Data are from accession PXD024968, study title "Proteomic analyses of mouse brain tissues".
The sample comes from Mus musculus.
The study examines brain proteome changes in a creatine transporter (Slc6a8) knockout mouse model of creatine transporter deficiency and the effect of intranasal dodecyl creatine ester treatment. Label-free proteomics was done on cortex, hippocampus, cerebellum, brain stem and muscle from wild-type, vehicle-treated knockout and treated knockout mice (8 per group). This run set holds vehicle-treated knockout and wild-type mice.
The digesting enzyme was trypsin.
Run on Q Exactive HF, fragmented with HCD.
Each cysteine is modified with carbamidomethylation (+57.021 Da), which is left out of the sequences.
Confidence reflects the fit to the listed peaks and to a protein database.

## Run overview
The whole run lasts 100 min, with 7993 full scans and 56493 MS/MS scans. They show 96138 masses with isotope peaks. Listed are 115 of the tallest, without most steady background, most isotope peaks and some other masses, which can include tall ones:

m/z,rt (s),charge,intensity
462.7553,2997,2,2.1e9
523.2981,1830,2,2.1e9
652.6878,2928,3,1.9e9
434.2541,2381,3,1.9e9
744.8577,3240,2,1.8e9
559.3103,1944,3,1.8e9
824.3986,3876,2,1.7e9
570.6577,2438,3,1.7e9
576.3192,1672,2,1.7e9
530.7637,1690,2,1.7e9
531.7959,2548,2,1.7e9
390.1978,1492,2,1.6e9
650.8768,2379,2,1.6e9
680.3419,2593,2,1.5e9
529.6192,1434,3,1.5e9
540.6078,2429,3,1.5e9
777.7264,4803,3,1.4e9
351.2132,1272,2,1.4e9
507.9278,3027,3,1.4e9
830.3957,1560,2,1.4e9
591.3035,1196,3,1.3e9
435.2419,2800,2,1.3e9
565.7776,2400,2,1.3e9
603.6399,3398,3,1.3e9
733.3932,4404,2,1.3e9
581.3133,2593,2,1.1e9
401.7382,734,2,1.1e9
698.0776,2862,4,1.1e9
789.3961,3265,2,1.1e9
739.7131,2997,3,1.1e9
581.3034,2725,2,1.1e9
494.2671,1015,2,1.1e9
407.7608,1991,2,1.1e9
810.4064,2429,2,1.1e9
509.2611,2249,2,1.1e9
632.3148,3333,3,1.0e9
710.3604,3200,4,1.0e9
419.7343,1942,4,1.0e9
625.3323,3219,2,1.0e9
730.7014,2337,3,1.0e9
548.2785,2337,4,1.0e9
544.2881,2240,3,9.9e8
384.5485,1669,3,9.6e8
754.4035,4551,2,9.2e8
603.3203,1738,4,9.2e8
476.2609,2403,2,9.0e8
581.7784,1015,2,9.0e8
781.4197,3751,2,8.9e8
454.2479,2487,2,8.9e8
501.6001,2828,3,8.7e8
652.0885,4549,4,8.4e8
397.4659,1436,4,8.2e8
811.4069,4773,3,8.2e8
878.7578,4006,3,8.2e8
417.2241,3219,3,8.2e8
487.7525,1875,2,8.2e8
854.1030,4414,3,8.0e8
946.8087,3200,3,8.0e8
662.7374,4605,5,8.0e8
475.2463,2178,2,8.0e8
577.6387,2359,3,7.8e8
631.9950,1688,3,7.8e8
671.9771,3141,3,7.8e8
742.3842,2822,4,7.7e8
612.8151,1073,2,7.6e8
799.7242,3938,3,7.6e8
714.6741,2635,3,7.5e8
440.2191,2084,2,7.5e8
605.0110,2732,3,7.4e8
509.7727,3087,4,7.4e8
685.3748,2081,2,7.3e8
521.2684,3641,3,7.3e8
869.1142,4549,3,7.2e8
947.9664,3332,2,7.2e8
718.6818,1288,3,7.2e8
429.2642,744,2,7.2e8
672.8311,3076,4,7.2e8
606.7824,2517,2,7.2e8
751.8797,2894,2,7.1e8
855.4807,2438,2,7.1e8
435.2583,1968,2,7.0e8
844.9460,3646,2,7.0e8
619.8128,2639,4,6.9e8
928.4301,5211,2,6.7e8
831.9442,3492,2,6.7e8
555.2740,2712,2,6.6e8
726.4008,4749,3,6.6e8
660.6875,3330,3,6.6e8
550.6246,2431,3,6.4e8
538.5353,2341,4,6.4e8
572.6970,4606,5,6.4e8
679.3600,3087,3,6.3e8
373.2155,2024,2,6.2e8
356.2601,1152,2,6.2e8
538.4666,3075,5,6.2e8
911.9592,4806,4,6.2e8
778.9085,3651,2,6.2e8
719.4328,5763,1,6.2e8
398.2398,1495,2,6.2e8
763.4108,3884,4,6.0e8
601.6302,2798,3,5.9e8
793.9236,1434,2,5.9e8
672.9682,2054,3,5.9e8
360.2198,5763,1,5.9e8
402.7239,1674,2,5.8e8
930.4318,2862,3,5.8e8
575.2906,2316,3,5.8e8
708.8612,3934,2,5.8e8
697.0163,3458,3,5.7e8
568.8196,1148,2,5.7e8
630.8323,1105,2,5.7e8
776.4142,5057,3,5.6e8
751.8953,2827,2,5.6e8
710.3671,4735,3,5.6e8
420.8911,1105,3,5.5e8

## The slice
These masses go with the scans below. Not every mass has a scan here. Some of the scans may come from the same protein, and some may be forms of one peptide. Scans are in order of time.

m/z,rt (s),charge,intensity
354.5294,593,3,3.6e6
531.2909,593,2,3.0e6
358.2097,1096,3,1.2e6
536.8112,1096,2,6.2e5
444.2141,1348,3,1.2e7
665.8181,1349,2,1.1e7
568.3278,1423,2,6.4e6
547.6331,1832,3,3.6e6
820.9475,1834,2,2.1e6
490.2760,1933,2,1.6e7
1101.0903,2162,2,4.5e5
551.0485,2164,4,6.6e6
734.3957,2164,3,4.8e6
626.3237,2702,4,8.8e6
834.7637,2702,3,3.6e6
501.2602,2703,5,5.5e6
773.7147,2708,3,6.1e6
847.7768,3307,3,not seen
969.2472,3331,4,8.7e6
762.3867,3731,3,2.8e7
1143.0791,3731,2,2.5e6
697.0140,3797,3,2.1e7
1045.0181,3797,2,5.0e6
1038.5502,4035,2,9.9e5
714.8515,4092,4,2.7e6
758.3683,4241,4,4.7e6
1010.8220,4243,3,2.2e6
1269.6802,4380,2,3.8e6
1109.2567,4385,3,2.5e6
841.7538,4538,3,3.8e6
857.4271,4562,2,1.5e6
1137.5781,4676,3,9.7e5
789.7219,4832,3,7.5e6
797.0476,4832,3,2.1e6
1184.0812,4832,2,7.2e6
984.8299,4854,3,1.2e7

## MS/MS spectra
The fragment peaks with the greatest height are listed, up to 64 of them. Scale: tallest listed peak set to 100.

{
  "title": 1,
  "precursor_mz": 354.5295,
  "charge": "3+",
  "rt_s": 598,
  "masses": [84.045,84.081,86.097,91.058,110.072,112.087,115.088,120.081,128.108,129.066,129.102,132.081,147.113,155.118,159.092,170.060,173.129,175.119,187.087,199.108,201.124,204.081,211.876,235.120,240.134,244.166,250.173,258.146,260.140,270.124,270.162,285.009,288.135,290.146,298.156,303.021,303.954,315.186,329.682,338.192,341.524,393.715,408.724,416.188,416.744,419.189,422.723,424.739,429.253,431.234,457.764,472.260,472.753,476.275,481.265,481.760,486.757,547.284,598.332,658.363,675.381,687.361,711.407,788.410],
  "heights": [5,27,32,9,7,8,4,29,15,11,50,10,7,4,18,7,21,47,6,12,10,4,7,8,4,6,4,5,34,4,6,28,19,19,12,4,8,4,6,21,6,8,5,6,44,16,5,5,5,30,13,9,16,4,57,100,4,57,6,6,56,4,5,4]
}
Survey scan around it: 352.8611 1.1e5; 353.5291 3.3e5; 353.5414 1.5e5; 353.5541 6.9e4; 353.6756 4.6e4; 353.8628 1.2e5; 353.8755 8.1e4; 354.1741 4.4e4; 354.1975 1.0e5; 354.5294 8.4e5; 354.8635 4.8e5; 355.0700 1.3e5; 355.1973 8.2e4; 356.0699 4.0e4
Labelled peaks: y1 +R (175.119); y2 +D (290.146); y3 +E (419.189); y4 +K (547.284); y5 +K (675.381); y5^2+ (338.192); y6^2+ +W (431.234); y7^2+ +T (481.760); b2 +VT (201.124); y5-NH3^2+ (329.682); y6-NH3^2+ (422.723); y7-H2O^2+ (472.753); a2 (173.129); int(KE-H2O) (240.134); int(KE) (258.146); int(TW-CO) (260.140); int(TW-H2O) (270.124); int(TW) (288.135); imm E-H2O (84.045); imm K-NH3 (84.081); imm R-NH3 (112.087); imm W (159.092)
Interpretation: VTWKKEDR 99%
Source protein: Titin (Ttn, A2ASS6)

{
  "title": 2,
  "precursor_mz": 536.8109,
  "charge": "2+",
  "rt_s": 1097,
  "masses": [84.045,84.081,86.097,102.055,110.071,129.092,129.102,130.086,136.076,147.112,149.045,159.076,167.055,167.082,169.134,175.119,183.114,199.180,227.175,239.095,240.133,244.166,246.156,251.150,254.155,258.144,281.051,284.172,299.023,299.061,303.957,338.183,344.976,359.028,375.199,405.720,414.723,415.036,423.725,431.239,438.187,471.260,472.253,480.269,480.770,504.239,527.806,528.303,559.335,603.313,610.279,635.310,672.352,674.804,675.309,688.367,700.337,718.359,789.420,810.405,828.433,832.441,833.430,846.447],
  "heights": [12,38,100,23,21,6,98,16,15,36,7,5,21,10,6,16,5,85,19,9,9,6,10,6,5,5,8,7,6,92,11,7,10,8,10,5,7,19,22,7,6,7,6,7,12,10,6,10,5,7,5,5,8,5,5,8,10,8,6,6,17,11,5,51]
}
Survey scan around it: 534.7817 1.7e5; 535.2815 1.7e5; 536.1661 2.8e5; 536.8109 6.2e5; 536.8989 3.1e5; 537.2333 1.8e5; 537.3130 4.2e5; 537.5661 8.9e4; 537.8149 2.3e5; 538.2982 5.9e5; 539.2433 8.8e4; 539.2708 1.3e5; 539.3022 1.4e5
Labelled peaks: y1 +K (147.112); y2 +H (284.172); y3 +F (431.239); y4 +K (559.335); y5 +E (688.367); y6 +T (789.420); y7 +G (846.447); y7^2+ (423.725); y8^2+ +I (480.269); b2 +LI (227.175); y1-H2O (129.102); y1-NH3 (130.086); y7-H2O (828.433); y7-H2O^2+ (414.723); y8-H2O^2+ (471.260); a2 (199.180); parent-H2O^2+ (527.806); parent-NH3^2+ (528.303); int(GT) (159.076); int(EK-H2O) (240.133); int(EK) (258.144); imm E-H2O (84.045); imm K-NH3 (84.081); imm L/I (86.097); imm E (102.055); imm H (110.071)
Interpretation: LIGTEKFHK 99%
Source protein: Titin (Ttn, A2ASS6)

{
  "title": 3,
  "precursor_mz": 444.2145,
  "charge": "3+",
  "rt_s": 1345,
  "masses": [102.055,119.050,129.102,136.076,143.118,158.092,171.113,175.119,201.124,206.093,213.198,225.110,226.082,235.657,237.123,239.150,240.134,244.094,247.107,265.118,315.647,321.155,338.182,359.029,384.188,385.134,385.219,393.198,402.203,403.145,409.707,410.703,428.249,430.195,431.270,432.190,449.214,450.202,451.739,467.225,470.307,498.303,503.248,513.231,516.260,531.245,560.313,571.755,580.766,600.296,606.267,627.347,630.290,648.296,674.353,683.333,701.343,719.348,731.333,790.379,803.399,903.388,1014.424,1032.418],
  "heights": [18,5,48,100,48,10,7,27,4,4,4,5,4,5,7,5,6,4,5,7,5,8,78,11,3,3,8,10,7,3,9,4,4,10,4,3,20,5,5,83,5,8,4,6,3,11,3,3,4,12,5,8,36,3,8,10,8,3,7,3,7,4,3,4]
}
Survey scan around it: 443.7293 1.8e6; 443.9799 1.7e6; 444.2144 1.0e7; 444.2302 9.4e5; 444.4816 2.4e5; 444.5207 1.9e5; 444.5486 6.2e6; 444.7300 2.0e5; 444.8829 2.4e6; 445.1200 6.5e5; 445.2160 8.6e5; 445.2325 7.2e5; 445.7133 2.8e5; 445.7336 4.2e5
Labelled peaks: y1 +R (175.119); y2 +Y (338.182); y3 +E (467.225); y4 +Y (630.290); y4^2+ (315.647); y5 +T (731.333); y7 +GD (903.388); y8 +E (1032.418); y9^2+ +K (580.766); b2 +GL (171.113); b4 +KE (428.249); b6 +GD (600.296); b7 +T (701.343); y1-NH3 (158.092); y2-NH3 (321.155); y3-H2O (449.214); y3-NH3 (450.202); y3-H2O^2+ (225.110); y8-H2O (1014.424); y9-H2O^2+ (571.755); b7-H2O (683.333); a2 (143.118); int(TY-CO) (237.123); int(TY-H2O) (247.107); int(TY) (265.118); int(EGDT) (403.145); int(KEGD) (430.195); imm E (102.055); imm Y (136.076)
Interpretation: GLKEGDTYEYR 99%
Source protein: Titin (Ttn, A2ASS6)

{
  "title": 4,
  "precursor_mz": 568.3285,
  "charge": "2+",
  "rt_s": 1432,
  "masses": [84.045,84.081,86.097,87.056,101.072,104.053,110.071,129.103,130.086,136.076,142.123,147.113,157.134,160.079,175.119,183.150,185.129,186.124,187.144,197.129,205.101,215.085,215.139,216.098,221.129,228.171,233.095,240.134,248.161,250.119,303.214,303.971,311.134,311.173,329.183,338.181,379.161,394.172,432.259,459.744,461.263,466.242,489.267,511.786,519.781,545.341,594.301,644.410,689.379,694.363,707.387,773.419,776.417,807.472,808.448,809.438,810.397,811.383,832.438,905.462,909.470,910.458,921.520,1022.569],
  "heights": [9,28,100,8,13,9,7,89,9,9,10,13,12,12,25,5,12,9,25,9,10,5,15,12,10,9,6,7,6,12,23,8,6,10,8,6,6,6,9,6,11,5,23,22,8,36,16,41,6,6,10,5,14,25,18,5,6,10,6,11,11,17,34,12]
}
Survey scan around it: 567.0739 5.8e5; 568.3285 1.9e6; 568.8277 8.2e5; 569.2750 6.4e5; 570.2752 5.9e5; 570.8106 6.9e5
Labelled peaks: y1 +R (175.119); y2 +K (303.214); y3 +E (432.259); y4 +I (545.341); y5 +V (644.410); y6 +Y (807.472); y7 +N (921.520); y7^2+ (461.263); y8 +T (1022.569); y8^2+ (511.786); b2 +IT (215.139); b3 +N (329.183); b2-H2O (197.129); b3-H2O (311.173); a2 (187.144); int(TN) (216.098); int(TNY) (379.161); imm E-H2O (84.045); imm K-NH3 (84.081); imm L/I (86.097); imm N (87.056); imm Y (136.076)
Interpretation: ITNYVIEKR 50% or ITNYVLEKR 50%
Source protein: Titin (Ttn, A2ASS6)

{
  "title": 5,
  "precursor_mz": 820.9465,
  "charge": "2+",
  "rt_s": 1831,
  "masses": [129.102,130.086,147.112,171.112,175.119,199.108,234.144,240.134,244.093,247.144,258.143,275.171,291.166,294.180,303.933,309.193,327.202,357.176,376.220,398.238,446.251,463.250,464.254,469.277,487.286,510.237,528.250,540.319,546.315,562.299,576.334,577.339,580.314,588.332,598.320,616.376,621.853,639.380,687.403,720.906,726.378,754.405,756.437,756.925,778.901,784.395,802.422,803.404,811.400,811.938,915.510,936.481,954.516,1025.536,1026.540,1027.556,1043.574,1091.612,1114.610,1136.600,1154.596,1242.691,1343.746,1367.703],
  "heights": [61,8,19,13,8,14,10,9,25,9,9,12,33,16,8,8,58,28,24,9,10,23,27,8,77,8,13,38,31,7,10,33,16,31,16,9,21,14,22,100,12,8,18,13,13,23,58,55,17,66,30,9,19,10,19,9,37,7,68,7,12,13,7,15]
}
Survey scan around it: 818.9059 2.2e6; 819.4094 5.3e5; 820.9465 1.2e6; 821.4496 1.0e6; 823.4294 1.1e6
Labelled peaks: y1 +K (147.112); y2 +S (234.144); y3 +G (291.166); y5 +PV (487.286); y6 +T (588.332); y7 +V (687.403); y8 +D (802.422); y9 +I (915.510); y10 +Q (1043.574); y11 +A (1114.610); y12 +K (1242.691); y12^2+ (621.853); y13 +T (1343.746); y14^2+ +P (720.906); b6 (598.320); b7 +Q (726.378); b11 (1154.596); y1-H2O (129.102); y1-NH3 (130.086); y5-H2O (469.277); y10-NH3 (1026.540); b6-H2O (580.314); b9-H2O (936.481); b11-H2O (1136.600); parent-H2O^2+ (811.938); int(PT-CO) (171.112); int(PT) (199.108); int(PTK-H2O) (309.193); int(PTK) (327.202); int(QID) (357.176); int(APTK) (398.238); int(PTKAQI) (639.380)
Interpretation: EAPTKAQIDVTPVGSK 99%
Source protein: Titin (Ttn, A2ASS6)

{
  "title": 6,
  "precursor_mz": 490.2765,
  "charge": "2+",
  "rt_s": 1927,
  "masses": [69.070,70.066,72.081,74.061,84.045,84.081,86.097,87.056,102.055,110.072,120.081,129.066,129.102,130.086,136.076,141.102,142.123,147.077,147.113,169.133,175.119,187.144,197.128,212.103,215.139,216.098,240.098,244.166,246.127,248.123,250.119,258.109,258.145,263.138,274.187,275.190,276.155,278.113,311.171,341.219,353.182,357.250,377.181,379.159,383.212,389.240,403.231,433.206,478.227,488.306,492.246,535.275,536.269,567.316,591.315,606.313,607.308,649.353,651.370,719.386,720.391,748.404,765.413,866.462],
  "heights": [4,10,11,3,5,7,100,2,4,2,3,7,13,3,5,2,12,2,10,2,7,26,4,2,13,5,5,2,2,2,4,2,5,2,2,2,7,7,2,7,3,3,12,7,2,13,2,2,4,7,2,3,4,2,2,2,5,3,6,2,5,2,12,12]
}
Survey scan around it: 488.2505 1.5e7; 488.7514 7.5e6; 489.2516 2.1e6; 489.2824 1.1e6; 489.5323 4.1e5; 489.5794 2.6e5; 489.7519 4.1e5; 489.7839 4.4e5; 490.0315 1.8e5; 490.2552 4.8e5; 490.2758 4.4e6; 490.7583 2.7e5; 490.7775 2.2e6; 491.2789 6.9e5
Labelled peaks: y1 +K (147.113); y2 +E (276.155); y3 +I (389.240); y4 +V (488.306); y5 +Y (651.370); y6 +N (765.413); y6^2+ (383.212); y7 +T (866.462); b2 +IT (215.139); b4 +NY (492.246); b5 +V (591.315); y1-H2O (129.102); y1-NH3 (130.086); y2-H2O (258.145); b2-H2O (197.128); b3-H2O (311.171); a2 (187.144); int(TN) (216.098); int(NY-CO) (250.119); int(YV) (263.138); int(NY) (278.113); int(NYV) (377.181); int(TNY) (379.159); int(TNYV) (478.227); imm V (72.081); imm T (74.061); imm E-H2O (84.045); imm K-NH3 (84.081); imm L/I (86.097); imm N (87.056); imm E (102.055); imm Y (136.076)
Interpretation: ITNYVIEK 50% or ITNYVLEK 50%
Source protein: Titin (Ttn, A2ASS6)

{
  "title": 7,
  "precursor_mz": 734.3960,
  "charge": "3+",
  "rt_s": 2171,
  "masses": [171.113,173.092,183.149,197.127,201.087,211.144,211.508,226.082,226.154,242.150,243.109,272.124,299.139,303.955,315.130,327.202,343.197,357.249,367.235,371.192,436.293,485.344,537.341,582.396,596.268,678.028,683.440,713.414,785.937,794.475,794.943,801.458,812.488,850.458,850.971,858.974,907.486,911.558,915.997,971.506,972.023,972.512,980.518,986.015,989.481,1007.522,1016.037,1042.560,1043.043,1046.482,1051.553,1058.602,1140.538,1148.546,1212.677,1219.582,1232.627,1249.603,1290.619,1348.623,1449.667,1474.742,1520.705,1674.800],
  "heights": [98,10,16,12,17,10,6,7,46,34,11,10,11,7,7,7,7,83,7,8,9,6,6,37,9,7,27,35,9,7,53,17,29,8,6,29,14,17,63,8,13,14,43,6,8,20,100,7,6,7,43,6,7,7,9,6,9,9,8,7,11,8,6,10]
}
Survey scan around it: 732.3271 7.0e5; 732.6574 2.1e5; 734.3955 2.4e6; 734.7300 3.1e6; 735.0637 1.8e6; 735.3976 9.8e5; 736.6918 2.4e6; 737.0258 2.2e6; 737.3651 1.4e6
Labelled peaks: y3 +PIK (357.249); y4 +K (485.344); y5 +P (582.396); y6 +T (683.440); y7 +E (812.488); y8 +V (911.558); y13^2+ (713.414); y14^2+ +Y (794.943); y15^2+ +Q (858.974); y16^2+ +N (915.997); y17^2+ +E (980.518); y18^2+ +A (1016.037); y19^2+ +A (1051.553); b2 +VA (171.113); b3 +A (242.150); b4 +E (371.192); b9 (989.481); b12 +GPF (1290.619); y7-H2O (794.475); y14-H2O^2+ (785.937); y15-NH3^2+ (850.458); y16-NH3^2+ (907.486); y18-NH3^2+ (1007.522); y19-H2O^2+ (1042.560); y19-NH3^2+ (1043.043); b6-NH3 (596.268); a4 (343.197); int(AE-CO) (173.092); int(PI-CO) (183.149); int(AE) (201.087); int(PI) (211.144); int(PK) (226.154); int(NQ) (243.109); int(AAE) (272.124); int(AEN) (315.130); int(TPK) (327.202); int(PKPI) (436.293)
Interpretation: VAAENQYGRGPFVETPKPIK 99%
Source protein: Titin (Ttn, A2ASS6)

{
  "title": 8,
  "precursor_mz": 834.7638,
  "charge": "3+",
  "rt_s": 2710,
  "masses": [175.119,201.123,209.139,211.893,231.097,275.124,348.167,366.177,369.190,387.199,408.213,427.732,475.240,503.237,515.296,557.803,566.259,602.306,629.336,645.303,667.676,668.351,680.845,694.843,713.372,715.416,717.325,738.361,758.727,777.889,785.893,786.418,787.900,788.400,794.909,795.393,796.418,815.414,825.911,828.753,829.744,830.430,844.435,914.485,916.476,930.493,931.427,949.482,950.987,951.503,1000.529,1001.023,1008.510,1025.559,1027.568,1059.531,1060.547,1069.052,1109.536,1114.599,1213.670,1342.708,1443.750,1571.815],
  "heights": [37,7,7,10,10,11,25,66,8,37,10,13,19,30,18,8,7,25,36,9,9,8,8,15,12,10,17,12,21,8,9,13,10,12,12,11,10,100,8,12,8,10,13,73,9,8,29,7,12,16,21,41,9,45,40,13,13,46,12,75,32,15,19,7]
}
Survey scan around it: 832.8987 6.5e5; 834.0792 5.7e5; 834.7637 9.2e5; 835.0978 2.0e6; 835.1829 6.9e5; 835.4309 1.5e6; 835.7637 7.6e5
Labelled peaks: y1 +R (175.119); y3 +PD (387.199); y4 +K (515.296); y5 +N (629.336); y6 +W (815.414); y6^2+ (408.213); y7 +V (914.485); y8 +L (1027.568); y9 +S (1114.599); y9^2+ (557.803); y10 +V (1213.670); y11 +E (1342.708); y12 +T (1443.750); y16^2+ (950.987); y17^2+ +V (1000.529); y18^2+ +H (1069.052); y19^3+ +H (758.727); y20^3+ +L (796.418); b3 +DLH (366.177); b4 +H (503.237); b5 +V (602.306); b6 +D (717.325); b8 +VD (931.427); b9 +K (1059.531); b11^2+ +TE (645.303); b12^2+ +V (694.843); b13^2+ +S (738.361); b14^2+ +L (794.909); b15^2+ +V (844.435); y3-H2O (369.190); y12-H2O^2+ (713.372); y18-NH3^2+ (1060.547); b3-H2O (348.167); b14-H2O^2+ (785.893); a2 (201.123); a4 (475.240); parent-H2O^3+ (828.753); int(TE) (231.097); int(HH) (275.124); y17^2+ isotope (1001.023)
Interpretation: DLHHVDVDKTEVSLVWNKPDR 99%
Source protein: Titin (Ttn, A2ASS6)

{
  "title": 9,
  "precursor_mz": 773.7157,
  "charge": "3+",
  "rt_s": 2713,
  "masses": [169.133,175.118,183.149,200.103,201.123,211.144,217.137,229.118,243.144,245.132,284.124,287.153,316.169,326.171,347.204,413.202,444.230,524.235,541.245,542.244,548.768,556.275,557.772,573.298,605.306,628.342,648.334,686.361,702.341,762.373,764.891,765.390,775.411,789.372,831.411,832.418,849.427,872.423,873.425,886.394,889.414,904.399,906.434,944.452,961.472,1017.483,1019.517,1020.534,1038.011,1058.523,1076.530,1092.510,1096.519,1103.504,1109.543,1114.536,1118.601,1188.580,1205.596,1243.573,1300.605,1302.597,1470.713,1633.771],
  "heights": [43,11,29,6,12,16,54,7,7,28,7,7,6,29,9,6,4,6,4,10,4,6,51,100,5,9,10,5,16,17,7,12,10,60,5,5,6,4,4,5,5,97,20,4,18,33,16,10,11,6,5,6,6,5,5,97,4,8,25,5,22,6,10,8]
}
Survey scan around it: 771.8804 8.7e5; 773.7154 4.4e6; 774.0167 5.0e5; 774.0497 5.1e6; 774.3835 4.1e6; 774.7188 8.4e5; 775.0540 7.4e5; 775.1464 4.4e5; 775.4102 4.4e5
Labelled peaks: y1 +R (175.118); y3 +TA (347.204); y5 +PE (573.298); y5^2+ (287.153); y6 +E (702.341); y7 +S (789.372); y8 +D (904.399); y9 +L (1017.483); y10 +P (1114.536); y10^2+ (557.772); y11 +E (1243.573); y12 +G (1300.605); y14 +GI (1470.713); y15 +Y (1633.771); y19^2+ (1038.011); b2 +IM (245.132); b3 +A (316.169); b4 +Q (444.230); b6 +NK (686.361); b7 +Y (849.427); b11 (1205.596); y5-NH3 (556.275); y8-H2O (886.394); y10-H2O (1096.519); y10-H2O^2+ (548.768); y16-H2O^2+ (872.423); b5-NH3 (541.245); b7-H2O (831.411); b8-NH3 (889.414); b11-NH3 (1188.580); a2 (217.137); int(PL-CO) (183.149); int(AQ) (200.103); int(LD-CO) (201.123); int(PL) (211.144); int(LD) (229.118); int(NK) (243.144); int(GEP) (284.124); int(PLD) (326.171); int(PLDS) (413.202); int(PLDSE) (542.244)
Interpretation: IMAQNKYGIGEPLDSEPETAR 99%
Source protein: Titin (Ttn, A2ASS6)

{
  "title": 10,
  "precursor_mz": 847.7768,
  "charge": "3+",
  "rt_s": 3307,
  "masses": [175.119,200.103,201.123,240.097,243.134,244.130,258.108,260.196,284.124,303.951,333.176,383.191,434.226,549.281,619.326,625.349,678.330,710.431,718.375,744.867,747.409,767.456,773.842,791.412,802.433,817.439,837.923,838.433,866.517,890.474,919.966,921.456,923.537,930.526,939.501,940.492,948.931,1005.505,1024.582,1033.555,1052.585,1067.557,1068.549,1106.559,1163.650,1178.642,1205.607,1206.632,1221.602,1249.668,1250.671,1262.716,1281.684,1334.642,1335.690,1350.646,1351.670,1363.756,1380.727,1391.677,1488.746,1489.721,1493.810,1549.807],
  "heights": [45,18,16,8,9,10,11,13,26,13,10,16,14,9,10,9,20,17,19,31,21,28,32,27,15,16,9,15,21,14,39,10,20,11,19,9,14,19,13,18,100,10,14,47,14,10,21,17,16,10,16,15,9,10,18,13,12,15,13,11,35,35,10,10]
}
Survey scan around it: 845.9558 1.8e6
Labelled peaks: y1 +R (175.119); y4 +MKD (549.281); y5 +E (678.330); y6 +I (791.412); y7 +V (890.474); y8 +D (1005.505); y9 +T (1106.559); y10 +V (1205.607); y11 +E (1334.642); y12 +G (1391.677); y13 +P (1488.746); y13^2+ (744.867); b7 (710.431); b8 +G (767.456); b9 +V (866.517); b10 +G (923.537); b11 +E (1052.585); b14 +PGE (1335.690); int(VT) (201.123); int(IE) (243.134); int(KD) (244.130); int(GEP) (284.124); int(VGEP) (383.191)
Interpretation: VRAVNVAGVGEPGEVTDVIEMKDR selected as M+1 99%
Source protein: Titin (Ttn, A2ASS6)

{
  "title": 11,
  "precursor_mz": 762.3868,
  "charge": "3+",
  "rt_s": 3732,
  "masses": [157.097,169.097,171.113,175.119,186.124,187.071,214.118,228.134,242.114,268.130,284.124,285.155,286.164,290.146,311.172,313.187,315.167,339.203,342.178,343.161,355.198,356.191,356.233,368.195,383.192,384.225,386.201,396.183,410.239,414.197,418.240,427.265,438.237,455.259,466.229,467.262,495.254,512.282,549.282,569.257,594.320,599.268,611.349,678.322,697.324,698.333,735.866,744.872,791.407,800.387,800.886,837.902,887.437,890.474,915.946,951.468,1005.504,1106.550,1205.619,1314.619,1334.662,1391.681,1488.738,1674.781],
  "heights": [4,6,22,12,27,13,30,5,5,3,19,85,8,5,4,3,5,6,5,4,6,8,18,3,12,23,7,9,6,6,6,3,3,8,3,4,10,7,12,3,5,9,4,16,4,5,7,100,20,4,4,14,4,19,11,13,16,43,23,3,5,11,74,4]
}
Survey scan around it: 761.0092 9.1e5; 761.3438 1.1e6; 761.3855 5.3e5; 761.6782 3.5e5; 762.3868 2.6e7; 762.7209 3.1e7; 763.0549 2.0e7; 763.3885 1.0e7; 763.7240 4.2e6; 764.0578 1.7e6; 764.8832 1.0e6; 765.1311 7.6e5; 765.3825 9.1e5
Labelled peaks: y1 +R (175.119); y2 +D (290.146); y3 +K (418.240); y4 +M (549.282); y5 +E (678.322); y6 +I (791.407); y7 +V (890.474); y8 +D (1005.504); y9 +T (1106.550); y10 +V (1205.619); y11 +E (1334.662); y12 +G (1391.681); y13 +P (1488.738); y13^2+ (744.872); y15^2+ +GE (837.902); y16^2+ +V (887.437); y17^2+ +G (915.946); y18^2+ +A (951.468); b2 +AV (171.113); b3 +N (285.155); b4 +V (384.225); b5 +A (455.259); b6 +G (512.282); b7 +V (611.349); y13-H2O^2+ (735.866); y14-H2O^2+ (800.387); y14-NH3^2+ (800.886); b3-NH3 (268.130); b5-NH3 (438.237); b6-NH3 (495.254); b7-NH3 (594.320); a5 (427.265); int(GV) (157.097); int(VN-CO) (186.124); int(GE) (187.071); int(VN) (214.118); int(VAG) (228.134); int(GEP) (284.124); int(VNV) (313.187); int(NVAG) (342.178); int(GVGE) (343.161); int(VGEP) (383.192); int(PGEVTD) (599.268)
Interpretation: AVNVAGVGEPGEVTDVIEMKDR 99%
Source protein: Titin (Ttn, A2ASS6)

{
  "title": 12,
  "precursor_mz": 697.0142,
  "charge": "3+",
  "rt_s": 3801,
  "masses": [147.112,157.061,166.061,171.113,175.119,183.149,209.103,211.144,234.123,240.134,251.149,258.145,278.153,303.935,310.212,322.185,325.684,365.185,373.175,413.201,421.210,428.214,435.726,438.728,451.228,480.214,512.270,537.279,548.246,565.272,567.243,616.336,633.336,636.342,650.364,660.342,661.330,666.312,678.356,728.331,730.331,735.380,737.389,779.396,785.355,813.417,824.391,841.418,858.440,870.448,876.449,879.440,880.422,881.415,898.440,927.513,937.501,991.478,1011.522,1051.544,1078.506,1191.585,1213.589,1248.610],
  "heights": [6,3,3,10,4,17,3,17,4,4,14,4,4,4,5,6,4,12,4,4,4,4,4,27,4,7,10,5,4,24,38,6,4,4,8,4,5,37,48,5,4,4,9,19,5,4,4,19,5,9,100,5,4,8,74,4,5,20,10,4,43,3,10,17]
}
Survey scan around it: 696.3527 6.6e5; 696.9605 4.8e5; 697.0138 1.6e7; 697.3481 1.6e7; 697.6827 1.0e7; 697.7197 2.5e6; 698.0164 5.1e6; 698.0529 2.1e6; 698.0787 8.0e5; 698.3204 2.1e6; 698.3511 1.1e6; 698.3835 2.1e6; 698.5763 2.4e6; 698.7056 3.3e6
Labelled peaks: y1 +K (147.112); y2 +M (278.153); y3 +S (365.185); y4 +D (480.214); y5 +S (567.243); y6 +V (666.312); y7 +L (779.396); y8 +P (876.449); y8^2+ (438.728); y9 +D (991.478); y10 +S (1078.506); y11 +I (1191.585); y12 +G (1248.610); b2 +IH (251.149); b3 +A (322.185); b4 +E (451.228); b5 +N (565.272); b6 +L (678.356); b7 +Y (841.418); b7^2+ (421.210); b8 +G (898.440); b9 +I (1011.522); b11 +SD (1213.589); y8-H2O (858.440); b5-NH3 (548.246); b6-H2O (660.342); b6-NH3 (661.330); b7-NH3 (824.391); b8-H2O (880.422); b8-NH3 (881.415); a5 (537.279); a6 (650.364); a8 (870.448); int(GI) (171.113); int(PL-CO) (183.149); int(HA) (209.103); int(PL) (211.144); int(GIS-H2O) (240.134); int(GIS) (258.145); int(PLV) (310.212); int(ISDP) (413.201); int(AENL) (428.214); int(PLVSD) (512.270)
Interpretation: IHAENLYGISDPLVSDSMK 99%
Source protein: Titin (Ttn, A2ASS6)

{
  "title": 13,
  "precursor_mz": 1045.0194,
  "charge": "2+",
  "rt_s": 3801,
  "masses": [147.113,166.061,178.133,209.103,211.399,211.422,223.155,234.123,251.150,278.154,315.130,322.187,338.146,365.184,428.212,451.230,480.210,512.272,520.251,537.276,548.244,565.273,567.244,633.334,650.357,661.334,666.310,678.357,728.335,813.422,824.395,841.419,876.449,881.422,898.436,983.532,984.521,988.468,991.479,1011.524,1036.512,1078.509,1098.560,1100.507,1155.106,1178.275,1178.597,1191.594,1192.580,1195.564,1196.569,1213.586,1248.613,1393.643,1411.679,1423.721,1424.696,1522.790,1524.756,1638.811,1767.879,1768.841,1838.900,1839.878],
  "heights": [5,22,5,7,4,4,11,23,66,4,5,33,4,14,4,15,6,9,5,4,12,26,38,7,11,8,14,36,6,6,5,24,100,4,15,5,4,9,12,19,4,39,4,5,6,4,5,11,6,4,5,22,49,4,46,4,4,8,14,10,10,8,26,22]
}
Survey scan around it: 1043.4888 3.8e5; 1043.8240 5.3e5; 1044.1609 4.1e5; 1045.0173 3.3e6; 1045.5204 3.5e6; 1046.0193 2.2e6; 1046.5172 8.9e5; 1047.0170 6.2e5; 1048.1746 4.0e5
The same neutral mass as scan 12, in a different charge state and at about the same time. Recurring here: that scan's y4, y5, y6, y8, y9, y10, y11 and y12.
Labelled peaks: y1 +K (147.113); y2 +M (278.154); y3 +S (365.184); y4 +D (480.210); y5 +S (567.244); y6 +V (666.310); y8 +PL (876.449); y9 +D (991.479); y10 +S (1078.509); y11 +I (1191.594); y12 +G (1248.613); y13 +Y (1411.679); y14 +L (1524.756); y15 +N (1638.811); y17 +AE (1838.900); y18^2+ +H (988.468); b2 +IH (251.150); b3 +A (322.187); b4 +E (451.230); b5 +N (565.273); b6 +L (678.357); b7 +Y (841.419); b8 +G (898.436); b9 +I (1011.524); b10 +S (1098.560); b11 +D (1213.586); b13 +PL (1423.721); b14 +V (1522.790); b5-NH3 (548.244); b6-NH3 (661.334); b7-NH3 (824.395); b8-NH3 (881.422); b11-H2O (1195.564); b11-NH3 (1196.569); a2 (223.155); a5 (537.276); a6 (650.357); a7 (813.422); a9 (983.532); parent-NH3^2+ (1036.512); int(HA) (209.103); int(AEN) (315.130); int(HAE) (338.146); int(AENL) (428.212); int(PLVSD) (512.272)
Interpretation: IHAENLYGISDPLVSDSMK 99%
Source protein: Titin (Ttn, A2ASS6)

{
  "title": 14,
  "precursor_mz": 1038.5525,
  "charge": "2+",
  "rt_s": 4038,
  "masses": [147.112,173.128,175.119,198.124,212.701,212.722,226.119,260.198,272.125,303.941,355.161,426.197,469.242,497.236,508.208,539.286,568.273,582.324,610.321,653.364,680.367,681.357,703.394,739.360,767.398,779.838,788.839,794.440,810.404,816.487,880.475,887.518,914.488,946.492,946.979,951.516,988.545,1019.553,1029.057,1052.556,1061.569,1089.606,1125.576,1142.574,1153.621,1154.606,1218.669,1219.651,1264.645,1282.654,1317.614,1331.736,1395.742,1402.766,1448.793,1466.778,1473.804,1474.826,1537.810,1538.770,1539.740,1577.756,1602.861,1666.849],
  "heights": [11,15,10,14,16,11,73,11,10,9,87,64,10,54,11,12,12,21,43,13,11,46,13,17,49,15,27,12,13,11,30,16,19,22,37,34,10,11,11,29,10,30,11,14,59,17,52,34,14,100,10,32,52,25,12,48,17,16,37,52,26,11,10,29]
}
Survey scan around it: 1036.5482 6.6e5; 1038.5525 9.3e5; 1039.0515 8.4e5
Labelled peaks: y1 +K (147.112); y2 +I (260.198); y6 (680.367); y7 +S (767.398); y8 +I (880.475); y9 +A (951.516); y10 +T (1052.556); y11 +T (1153.621); y12 +E (1282.654); y13 +I (1395.742); y14 +A (1466.778); y15 +A (1537.810); y16 +E (1666.849); y18^2+ +PQ (946.492); b5 (539.286); b6 +A (610.321); b7 +A (681.357); b8 +I (794.440); b11 +ETT (1125.576); y7-CH4SO (703.394); y8-CH4SO (816.487); y9-CH4SO (887.518); y12-H2O (1264.645); y13-CH4SO (1331.736); y14-H2O (1448.793); y16-CH4SO (1602.861); y18-CH4SO^2+ (914.488); a6 (582.324); a7 (653.364); int(PQ-CO) (198.124); int(PQ) (226.119); int(EAA) (272.125); int(PQE) (355.161); int(PQEA) (426.197); int(PQEAA) (497.236)
Interpretation: ALPQEAAIETTAISSSM[+15.9949]VIK 99%
Source protein: Titin (Ttn, A2ASS6)

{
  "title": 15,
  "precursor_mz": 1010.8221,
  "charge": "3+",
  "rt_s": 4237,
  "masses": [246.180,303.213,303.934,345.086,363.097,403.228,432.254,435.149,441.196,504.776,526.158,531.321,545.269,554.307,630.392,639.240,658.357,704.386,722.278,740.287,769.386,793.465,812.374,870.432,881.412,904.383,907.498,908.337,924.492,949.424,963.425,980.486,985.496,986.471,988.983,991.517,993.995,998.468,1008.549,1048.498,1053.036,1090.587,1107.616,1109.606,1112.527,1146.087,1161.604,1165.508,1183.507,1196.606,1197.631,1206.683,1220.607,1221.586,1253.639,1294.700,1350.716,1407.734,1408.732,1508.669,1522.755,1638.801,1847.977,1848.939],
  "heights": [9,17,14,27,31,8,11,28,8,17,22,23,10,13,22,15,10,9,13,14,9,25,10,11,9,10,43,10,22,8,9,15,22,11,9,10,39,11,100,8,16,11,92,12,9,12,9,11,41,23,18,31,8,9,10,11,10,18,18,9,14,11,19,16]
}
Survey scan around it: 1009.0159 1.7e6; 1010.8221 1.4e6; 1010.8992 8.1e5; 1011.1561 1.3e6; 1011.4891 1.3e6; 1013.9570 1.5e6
Labelled peaks: y2 +RK (303.213); y3 +E (432.254); y4 +V (531.321); y5 +V (630.392); y6 +Y (793.465); y7 +N (907.498); y8 +T (1008.549); y8^2+ (504.776); y9 +V (1107.616); y9^2+ (554.307); y10 +V (1206.683); y12 +GS (1350.716); y13 +G (1407.734); y13^2+ (704.386); y17 (1847.977); y17^2+ (924.492); y18^2+ +E (988.983); y19^2+ +K (1053.036); y20^2+ +W (1146.087); y21^2+ +T (1196.606); b3 +DSC (363.097); b4 +Y (526.158); b5 +L (639.240); b6 +T (740.287); b9 +WKE (1183.507); b12 +PLD (1508.669); y8-NH3 (991.517); y9-NH3 (1090.587); y18-NH3^2+ (980.486); b3-H2O (345.086); b6-H2O (722.278); b9-H2O (1165.508); b16-NH3^2+ (904.383); int(PLDD) (441.196); int(TWKE) (545.269); y13 isotope (1408.732)
Interpretation: DSCYLTWKEPLDDGGSVVTNYVVERK 99%
Source protein: Titin (Ttn, A2ASS6)

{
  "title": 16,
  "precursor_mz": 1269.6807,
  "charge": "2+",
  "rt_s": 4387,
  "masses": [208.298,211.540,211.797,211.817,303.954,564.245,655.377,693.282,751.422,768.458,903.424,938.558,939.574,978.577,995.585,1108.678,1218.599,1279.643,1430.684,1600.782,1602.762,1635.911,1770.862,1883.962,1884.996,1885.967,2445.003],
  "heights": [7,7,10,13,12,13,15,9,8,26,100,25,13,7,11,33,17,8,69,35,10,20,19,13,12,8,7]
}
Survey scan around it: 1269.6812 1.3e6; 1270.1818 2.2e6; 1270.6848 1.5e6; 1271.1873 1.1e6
Labelled peaks: y4 (564.245); y5 +E (693.282); y7 +PI (903.424); y10 +TTI (1218.599); y12 +PD (1430.684); y14 +GL (1600.782); y16 +GL (1770.862); y17 +I (1883.962); b6 (655.377); b7 +I (768.458); b9 +GL (938.558); b10 +G (995.585); b11 +L (1108.678); b16 (1635.911); b7-NH3 (751.422); b10-NH3 (978.577)
Interpretation: VKAENIIGLGLPDTTIPIECQEK 90%
Source protein: Titin (Ttn, A2ASS6)

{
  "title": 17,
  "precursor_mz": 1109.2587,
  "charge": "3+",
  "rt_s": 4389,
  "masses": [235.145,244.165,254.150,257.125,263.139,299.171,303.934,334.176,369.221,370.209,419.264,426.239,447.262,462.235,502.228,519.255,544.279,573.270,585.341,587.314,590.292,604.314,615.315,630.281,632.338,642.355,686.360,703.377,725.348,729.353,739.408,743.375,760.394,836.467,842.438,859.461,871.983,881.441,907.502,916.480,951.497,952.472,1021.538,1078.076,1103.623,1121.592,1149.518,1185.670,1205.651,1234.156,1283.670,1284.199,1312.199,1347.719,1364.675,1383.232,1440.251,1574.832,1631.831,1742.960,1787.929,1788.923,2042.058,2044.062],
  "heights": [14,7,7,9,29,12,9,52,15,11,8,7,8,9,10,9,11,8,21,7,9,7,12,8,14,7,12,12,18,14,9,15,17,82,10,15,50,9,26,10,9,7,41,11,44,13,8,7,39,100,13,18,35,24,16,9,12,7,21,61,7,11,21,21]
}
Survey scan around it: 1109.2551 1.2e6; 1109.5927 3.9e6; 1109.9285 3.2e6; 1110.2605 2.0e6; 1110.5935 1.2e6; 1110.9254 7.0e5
Labelled peaks: y2 +PK (244.165); y5 +PPF (585.341); y6 +G (642.355); y7 +P (739.408); y7^2+ (370.209); y8 +P (836.467); y9 +A (907.502); y11 +PV (1103.623); y17 (1742.960); y17^2+ (871.983); y20 +PSD (2042.058); y20^2+ (1021.538); y21^2+ +L (1078.076); y22^2+ +S (1121.592); y24^2+ +PA (1205.651); y25^2+ +G (1234.156); y26^2+ +V (1283.670); y27^2+ +G (1312.199); y28^2+ +A (1347.719); y29^2+ +A (1383.232); y30^2+ +N (1440.251); b2 +VY (263.139); b3 +A (334.176); b4 +I (447.262); b6 +NA (632.338); b7 +A (703.377); b8 +G (760.394); b9 +V (859.461); b10 +G (916.480); b5-NH3 (544.279); b6-NH3 (615.315); b7-NH3 (686.360); b8-NH3 (743.375); b9-NH3 (842.438); a2 (235.145); a4 (419.264); int(VGP) (254.150); int(NAA) (257.125); int(AIN) (299.171); int(YAIN) (462.235)
Interpretation: VYAINAAGVGPASLPSDPVTARDPVAPPGPPFPK 99%
Source protein: Titin (Ttn, A2ASS6)

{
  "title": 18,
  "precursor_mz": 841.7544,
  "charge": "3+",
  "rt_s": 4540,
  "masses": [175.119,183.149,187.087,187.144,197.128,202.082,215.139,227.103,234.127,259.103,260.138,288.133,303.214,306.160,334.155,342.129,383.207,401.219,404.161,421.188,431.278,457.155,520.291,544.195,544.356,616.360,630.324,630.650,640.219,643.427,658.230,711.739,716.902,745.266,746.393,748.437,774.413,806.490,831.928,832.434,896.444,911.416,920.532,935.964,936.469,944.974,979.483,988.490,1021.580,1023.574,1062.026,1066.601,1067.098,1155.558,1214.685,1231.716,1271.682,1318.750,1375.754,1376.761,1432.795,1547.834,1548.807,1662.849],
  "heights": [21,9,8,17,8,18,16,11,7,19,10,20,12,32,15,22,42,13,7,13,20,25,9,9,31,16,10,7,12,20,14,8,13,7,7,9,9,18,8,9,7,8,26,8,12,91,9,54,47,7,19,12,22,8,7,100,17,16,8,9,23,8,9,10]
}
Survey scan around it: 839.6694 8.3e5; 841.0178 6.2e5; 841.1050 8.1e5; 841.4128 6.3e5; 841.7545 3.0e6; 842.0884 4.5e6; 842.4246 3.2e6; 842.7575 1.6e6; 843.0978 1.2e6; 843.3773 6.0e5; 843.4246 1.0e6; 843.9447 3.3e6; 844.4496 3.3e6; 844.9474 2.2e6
Labelled peaks: y1 +R (175.119); y2 +K (303.214); y3 +Q (431.278); y4 +I (544.356); y5 +V (643.427); y6 +Y (806.490); y7 +N (920.532); y8 +T (1021.580); y10 +PI (1231.716); y10^2+ (616.360); y11 +S (1318.750); y13 +GG (1432.795); y13^2+ (716.902); y14 +D (1547.834); y14^2+ (774.413); y15 +D (1662.849); y15^2+ (831.928); y16^2+ +E (896.444); y17^2+ +P (944.974); y18^2+ +S (988.490); y19^2+ +F (1062.026); b2 +LT (215.139); b3 +W (401.219); y10-NH3 (1214.685); y17-H2O^2+ (935.964); y17-NH3^2+ (936.469); y18-H2O^2+ (979.483); b2-H2O (197.128); b3-H2O (383.207); a2 (187.144); int(GGS) (202.082); int(PE) (227.103); int(TW-CO) (260.138); int(TW) (288.133); int(WF-CO) (306.160); int(WF) (334.155); int(PED) (342.129); int(WFS) (421.188); int(PEDD) (457.155); y15^2+ isotope (832.434)
Interpretation: LTWFSPEDDGGSPITNYVIQKR 99%
Source protein: Titin (Ttn, A2ASS6)

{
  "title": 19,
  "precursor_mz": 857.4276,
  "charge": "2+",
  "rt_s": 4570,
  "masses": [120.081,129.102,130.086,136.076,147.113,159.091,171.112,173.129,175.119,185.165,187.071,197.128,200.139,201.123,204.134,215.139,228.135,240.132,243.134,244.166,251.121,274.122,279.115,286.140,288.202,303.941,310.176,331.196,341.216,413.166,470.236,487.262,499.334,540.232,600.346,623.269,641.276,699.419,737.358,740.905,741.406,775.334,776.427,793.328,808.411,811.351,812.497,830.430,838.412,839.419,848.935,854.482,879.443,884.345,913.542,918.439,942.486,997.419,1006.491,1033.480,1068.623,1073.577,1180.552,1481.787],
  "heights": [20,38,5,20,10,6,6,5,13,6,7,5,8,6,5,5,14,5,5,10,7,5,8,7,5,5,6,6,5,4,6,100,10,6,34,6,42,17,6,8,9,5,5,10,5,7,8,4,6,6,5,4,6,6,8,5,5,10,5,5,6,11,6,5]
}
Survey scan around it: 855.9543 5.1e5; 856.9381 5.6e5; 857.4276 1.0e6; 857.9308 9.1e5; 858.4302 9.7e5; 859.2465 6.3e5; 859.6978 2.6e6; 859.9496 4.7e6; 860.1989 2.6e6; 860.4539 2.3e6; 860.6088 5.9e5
Labelled peaks: y1 +R (175.119); y4 +PQS (487.262); y5 +I (600.346); y6 +V (699.419); y7 +L (812.497); y8 +T (913.542); y9 +C (1073.577); b3 +[-17.0265]-QVV (310.176); b5 +DD (540.232); b6 +T (641.276); y4-NH3 (470.236); b6-H2O (623.269); b8-H2O (884.345); b9-H2O (997.419); int(TL-H2O) (197.128); int(TL) (215.139)
Interpretation: [-17.0265]-QVVDDTCTLVIPQSR 99%
Source protein: Titin (Ttn, A2ASS6)

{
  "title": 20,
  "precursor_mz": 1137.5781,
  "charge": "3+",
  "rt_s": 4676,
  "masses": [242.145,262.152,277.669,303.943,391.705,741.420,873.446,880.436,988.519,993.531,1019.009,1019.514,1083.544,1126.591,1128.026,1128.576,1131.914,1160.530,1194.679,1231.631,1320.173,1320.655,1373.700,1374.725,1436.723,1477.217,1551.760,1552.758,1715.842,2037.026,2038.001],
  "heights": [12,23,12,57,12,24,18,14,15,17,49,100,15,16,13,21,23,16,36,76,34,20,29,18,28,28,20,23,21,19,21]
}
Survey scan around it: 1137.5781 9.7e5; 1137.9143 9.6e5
Labelled peaks: y2 +SR (262.152); y7 (880.436); y8 +I (993.531); y13 (1436.723); y14 +D (1551.760); y18 (2037.026); y18^2+ (1019.009); b12 (1373.700); y18^2+ isotope (1019.514); y14 isotope (1552.758)
Interpretation: EVTKNTVSLTWNPPKYDGGSEIINYVLESR selected as M+1 35% or EVTKNTVSLTWN[+0.9840]PPKYDGGSEIINYVLESR 15% or EVTKN[+0.9840]TVSLTWNPPKYDGGSEIINYVLESR 10% or something unlisted 40%
Source protein: Titin (Ttn, A2ASS6), if the peptide is right

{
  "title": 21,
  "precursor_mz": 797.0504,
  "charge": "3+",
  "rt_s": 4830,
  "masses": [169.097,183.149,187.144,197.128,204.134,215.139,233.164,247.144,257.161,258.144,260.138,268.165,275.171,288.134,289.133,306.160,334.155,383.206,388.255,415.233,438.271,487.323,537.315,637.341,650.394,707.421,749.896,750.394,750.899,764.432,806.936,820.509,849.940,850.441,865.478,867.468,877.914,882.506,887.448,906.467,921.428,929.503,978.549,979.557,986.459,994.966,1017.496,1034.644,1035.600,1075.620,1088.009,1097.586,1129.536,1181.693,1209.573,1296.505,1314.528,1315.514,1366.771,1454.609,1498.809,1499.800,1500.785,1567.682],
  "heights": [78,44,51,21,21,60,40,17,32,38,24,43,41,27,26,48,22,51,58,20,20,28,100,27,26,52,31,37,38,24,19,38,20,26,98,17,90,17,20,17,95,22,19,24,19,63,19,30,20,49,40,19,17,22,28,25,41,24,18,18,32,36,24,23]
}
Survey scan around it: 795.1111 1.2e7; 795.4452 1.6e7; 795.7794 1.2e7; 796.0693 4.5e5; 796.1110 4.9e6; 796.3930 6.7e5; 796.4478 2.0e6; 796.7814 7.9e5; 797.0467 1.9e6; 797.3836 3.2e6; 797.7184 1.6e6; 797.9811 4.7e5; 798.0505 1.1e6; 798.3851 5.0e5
Against scan 18, the neutral mass is about 134.11 Da lighter. Recurring here: that scan's b2. Moved by the same mass, divided by the ion's charge: scan 18's y17^2+ to 877.914 (y16^2+ here), y18^2+ to 921.428 (y17^2+ here), y19^2+ to 994.966 (y18^2+ here).
Labelled peaks: y2 +QK (275.171); y3 +I (388.255); y4 +V (487.323); y5 +Y (650.394); y6 +N (764.432); y7 +T (865.478); y8 +I (978.549); y9 +P (1075.620); y16^2+ (877.914); y17^2+ +S (921.428); y18^2+ +F (994.966); y19^2+ +W (1088.009); b2 +LT (215.139); b12 (1314.528); y2-H2O (257.161); y2-NH3 (258.144); y18-NH3^2+ (986.459); y20-H2O^2+ (1129.536); b2-H2O (197.128); b3-H2O (383.206); b12-H2O (1296.505); a2 (187.144); int(TW-CO) (260.138); int(TW) (288.134); int(WF-CO) (306.160); int(WF) (334.155)
Interpretation: LTWFSPEDDGGSPITNYVIQK, carrying a sodium ion in place of a proton (+21.982 Da) at an undetermined site 90%
Source protein: Titin (Ttn, A2ASS6)

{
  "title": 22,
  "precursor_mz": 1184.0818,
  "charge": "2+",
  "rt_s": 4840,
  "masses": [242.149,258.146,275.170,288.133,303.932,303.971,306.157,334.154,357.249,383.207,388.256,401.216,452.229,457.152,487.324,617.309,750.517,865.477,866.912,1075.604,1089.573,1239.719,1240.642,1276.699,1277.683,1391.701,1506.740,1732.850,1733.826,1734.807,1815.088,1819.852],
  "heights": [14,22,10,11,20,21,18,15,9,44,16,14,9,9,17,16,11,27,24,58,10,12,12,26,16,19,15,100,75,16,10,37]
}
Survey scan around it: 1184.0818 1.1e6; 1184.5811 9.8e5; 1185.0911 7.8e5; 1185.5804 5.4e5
Against scan 21, the neutral mass is about 21.98 Da lighter. The peaks in common include scan 21's y2, y3, y4, y7 and y9. Moved by the same mass, divided by the ion's charge: scan 21's y16^2+ to 866.912.
Labelled peaks: y2 +QK (275.170); y3 +I (388.256); y4 +V (487.324); y7 +TNY (865.477); y9 +PI (1075.604); y12 +GGS (1276.699); y13 +D (1391.701); y14 +D (1506.740); y16 +PE (1732.850); y16^2+ (866.912); y17 +S (1819.852); b3 +LTW (401.216); y2-NH3 (258.146); b3-H2O (383.207); b5-H2O (617.309); int(IQ) (242.149); int(TW) (288.133); int(WF-CO) (306.157); int(WF) (334.154); int(PEDD) (457.152)
Interpretation: LTWFSPEDDGGSPITNYVIQK 99%
Source protein: Titin (Ttn, A2ASS6)

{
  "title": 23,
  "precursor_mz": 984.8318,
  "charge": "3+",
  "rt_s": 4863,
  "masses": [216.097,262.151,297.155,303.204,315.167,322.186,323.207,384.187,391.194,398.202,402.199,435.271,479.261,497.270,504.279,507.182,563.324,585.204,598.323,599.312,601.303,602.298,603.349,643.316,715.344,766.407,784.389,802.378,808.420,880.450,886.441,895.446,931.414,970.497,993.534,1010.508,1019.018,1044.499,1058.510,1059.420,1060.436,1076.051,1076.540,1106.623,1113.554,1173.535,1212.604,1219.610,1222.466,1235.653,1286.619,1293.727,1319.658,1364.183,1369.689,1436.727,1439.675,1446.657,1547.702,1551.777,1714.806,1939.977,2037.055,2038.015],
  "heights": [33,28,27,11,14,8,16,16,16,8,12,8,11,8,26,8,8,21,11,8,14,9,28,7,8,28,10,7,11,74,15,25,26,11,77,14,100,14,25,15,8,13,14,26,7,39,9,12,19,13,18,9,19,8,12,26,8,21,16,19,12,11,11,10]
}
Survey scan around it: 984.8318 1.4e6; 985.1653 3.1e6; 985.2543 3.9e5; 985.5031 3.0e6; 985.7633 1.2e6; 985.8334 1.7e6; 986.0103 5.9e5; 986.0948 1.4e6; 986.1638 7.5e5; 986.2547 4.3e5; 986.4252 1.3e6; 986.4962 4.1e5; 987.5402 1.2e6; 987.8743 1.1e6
Labelled peaks: y2 +SR (262.151); y3 +E (391.194); y4 +L (504.279); y5 +V (603.349); y6 +Y (766.407); y7 +N (880.450); y8 +I (993.534); y8^2+ (497.270); y9 +I (1106.623); y10 +E (1235.653); y13 +GGS (1436.727); y14 +D (1551.777); y15 +Y (1714.806); y17 +PK (1939.977); y17^2+ (970.497); y18 +P (2037.055); y18^2+ (1019.018); y19^2+ +N (1076.051); y21^2+ +TW (1219.610); y23^2+ +SL (1319.658); b2 +NT (216.097); b3 +V (315.167); b4 +S (402.199); y18-NH3^2+ (1010.508); b3-H2O (297.155); b4-H2O (384.187); b6-H2O (598.323); b6-NH3 (599.312); b7-H2O (784.389); int(PPK) (323.207); int(PPKYD) (601.303)
Interpretation: NTVSLTWNPPKYDGGSEIINYVLESR 99%
Source protein: Titin (Ttn, A2ASS6)

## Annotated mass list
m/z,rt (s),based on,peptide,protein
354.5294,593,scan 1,VTWKKEDR,Ttn
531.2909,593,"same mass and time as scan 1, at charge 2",VTWKKEDR,Ttn
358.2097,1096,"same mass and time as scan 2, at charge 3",LIGTEKFHK,Ttn
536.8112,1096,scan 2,LIGTEKFHK,Ttn
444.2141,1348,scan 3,GLKEGDTYEYR,Ttn
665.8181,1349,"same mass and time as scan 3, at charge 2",GLKEGDTYEYR,Ttn
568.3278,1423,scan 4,ITNYVIEKR (I or L uncertain),Ttn
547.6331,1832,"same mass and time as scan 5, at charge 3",EAPTKAQIDVTPVGSK,Ttn
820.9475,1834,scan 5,EAPTKAQIDVTPVGSK,Ttn
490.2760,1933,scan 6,ITNYVIEK (I or L uncertain),Ttn
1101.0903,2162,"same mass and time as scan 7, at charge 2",VAAENQYGRGPFVETPKPIK,Ttn
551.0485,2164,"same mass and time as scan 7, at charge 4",VAAENQYGRGPFVETPKPIK,Ttn
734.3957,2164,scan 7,VAAENQYGRGPFVETPKPIK,Ttn
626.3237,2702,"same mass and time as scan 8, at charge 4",DLHHVDVDKTEVSLVWNKPDR,Ttn
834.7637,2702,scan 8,DLHHVDVDKTEVSLVWNKPDR,Ttn
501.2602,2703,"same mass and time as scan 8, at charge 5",DLHHVDVDKTEVSLVWNKPDR,Ttn
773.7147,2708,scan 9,IMAQNKYGIGEPLDSEPETAR,Ttn
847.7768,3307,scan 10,VRAVNVAGVGEPGEVTDVIEMKDR selected as M+1,Ttn
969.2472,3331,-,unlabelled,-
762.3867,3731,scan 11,AVNVAGVGEPGEVTDVIEMKDR,Ttn
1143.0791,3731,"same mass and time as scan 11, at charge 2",AVNVAGVGEPGEVTDVIEMKDR,Ttn
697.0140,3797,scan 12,IHAENLYGISDPLVSDSMK,Ttn
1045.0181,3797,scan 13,IHAENLYGISDPLVSDSMK,Ttn
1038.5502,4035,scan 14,ALPQEAAIETTAISSSM[+15.9949]VIK,Ttn
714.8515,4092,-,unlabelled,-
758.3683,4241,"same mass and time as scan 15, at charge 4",DSCYLTWKEPLDDGGSVVTNYVVERK,Ttn
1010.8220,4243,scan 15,DSCYLTWKEPLDDGGSVVTNYVVERK,Ttn
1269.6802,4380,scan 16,VKAENIIGLGLPDTTIPIECQEK,Ttn
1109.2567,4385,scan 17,VYAINAAGVGPASLPSDPVTARDPVAPPGPPFPK,Ttn
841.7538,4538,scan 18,LTWFSPEDDGGSPITNYVIQKR,Ttn
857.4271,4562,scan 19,[-17.0265]-QVVDDTCTLVIPQSR,Ttn
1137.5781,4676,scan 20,EVTKNTVSLTWNPPKYDGGSEIINYVLESR selected as M+1 (only a guess),"Ttn, if the peptide is right"
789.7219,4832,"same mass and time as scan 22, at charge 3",LTWFSPEDDGGSPITNYVIQK,Ttn
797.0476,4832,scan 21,"LTWFSPEDDGGSPITNYVIQK, carrying a sodium ion in place of a proton (+21.982 Da) at an undetermined site",Ttn
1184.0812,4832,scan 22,LTWFSPEDDGGSPITNYVIQK,Ttn
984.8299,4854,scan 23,NTVSLTWNPPKYDGGSEIINYVLESR,Ttn

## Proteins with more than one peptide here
- Scans 1, 2, 3, 4, 5, 6, 7, 8, 9, 10, 11, 12, 13, 14, 15, 16, 17, 18, 19, 21, 22 and 23: 20 peptides of Titin (Ttn, A2ASS6). These scans cover residues 17962-17976, 18038-18046, 18080-18100, 18184-18217, 18284-18307, 18353-18372, 18424-18445, 18520-18554, 18569-18579, 18775-18793, 19039-19062, 19113-19138, 19172-19191, 19204-19224 and 19271-19293 of its 35213 residues. Scan 20 may belong here too.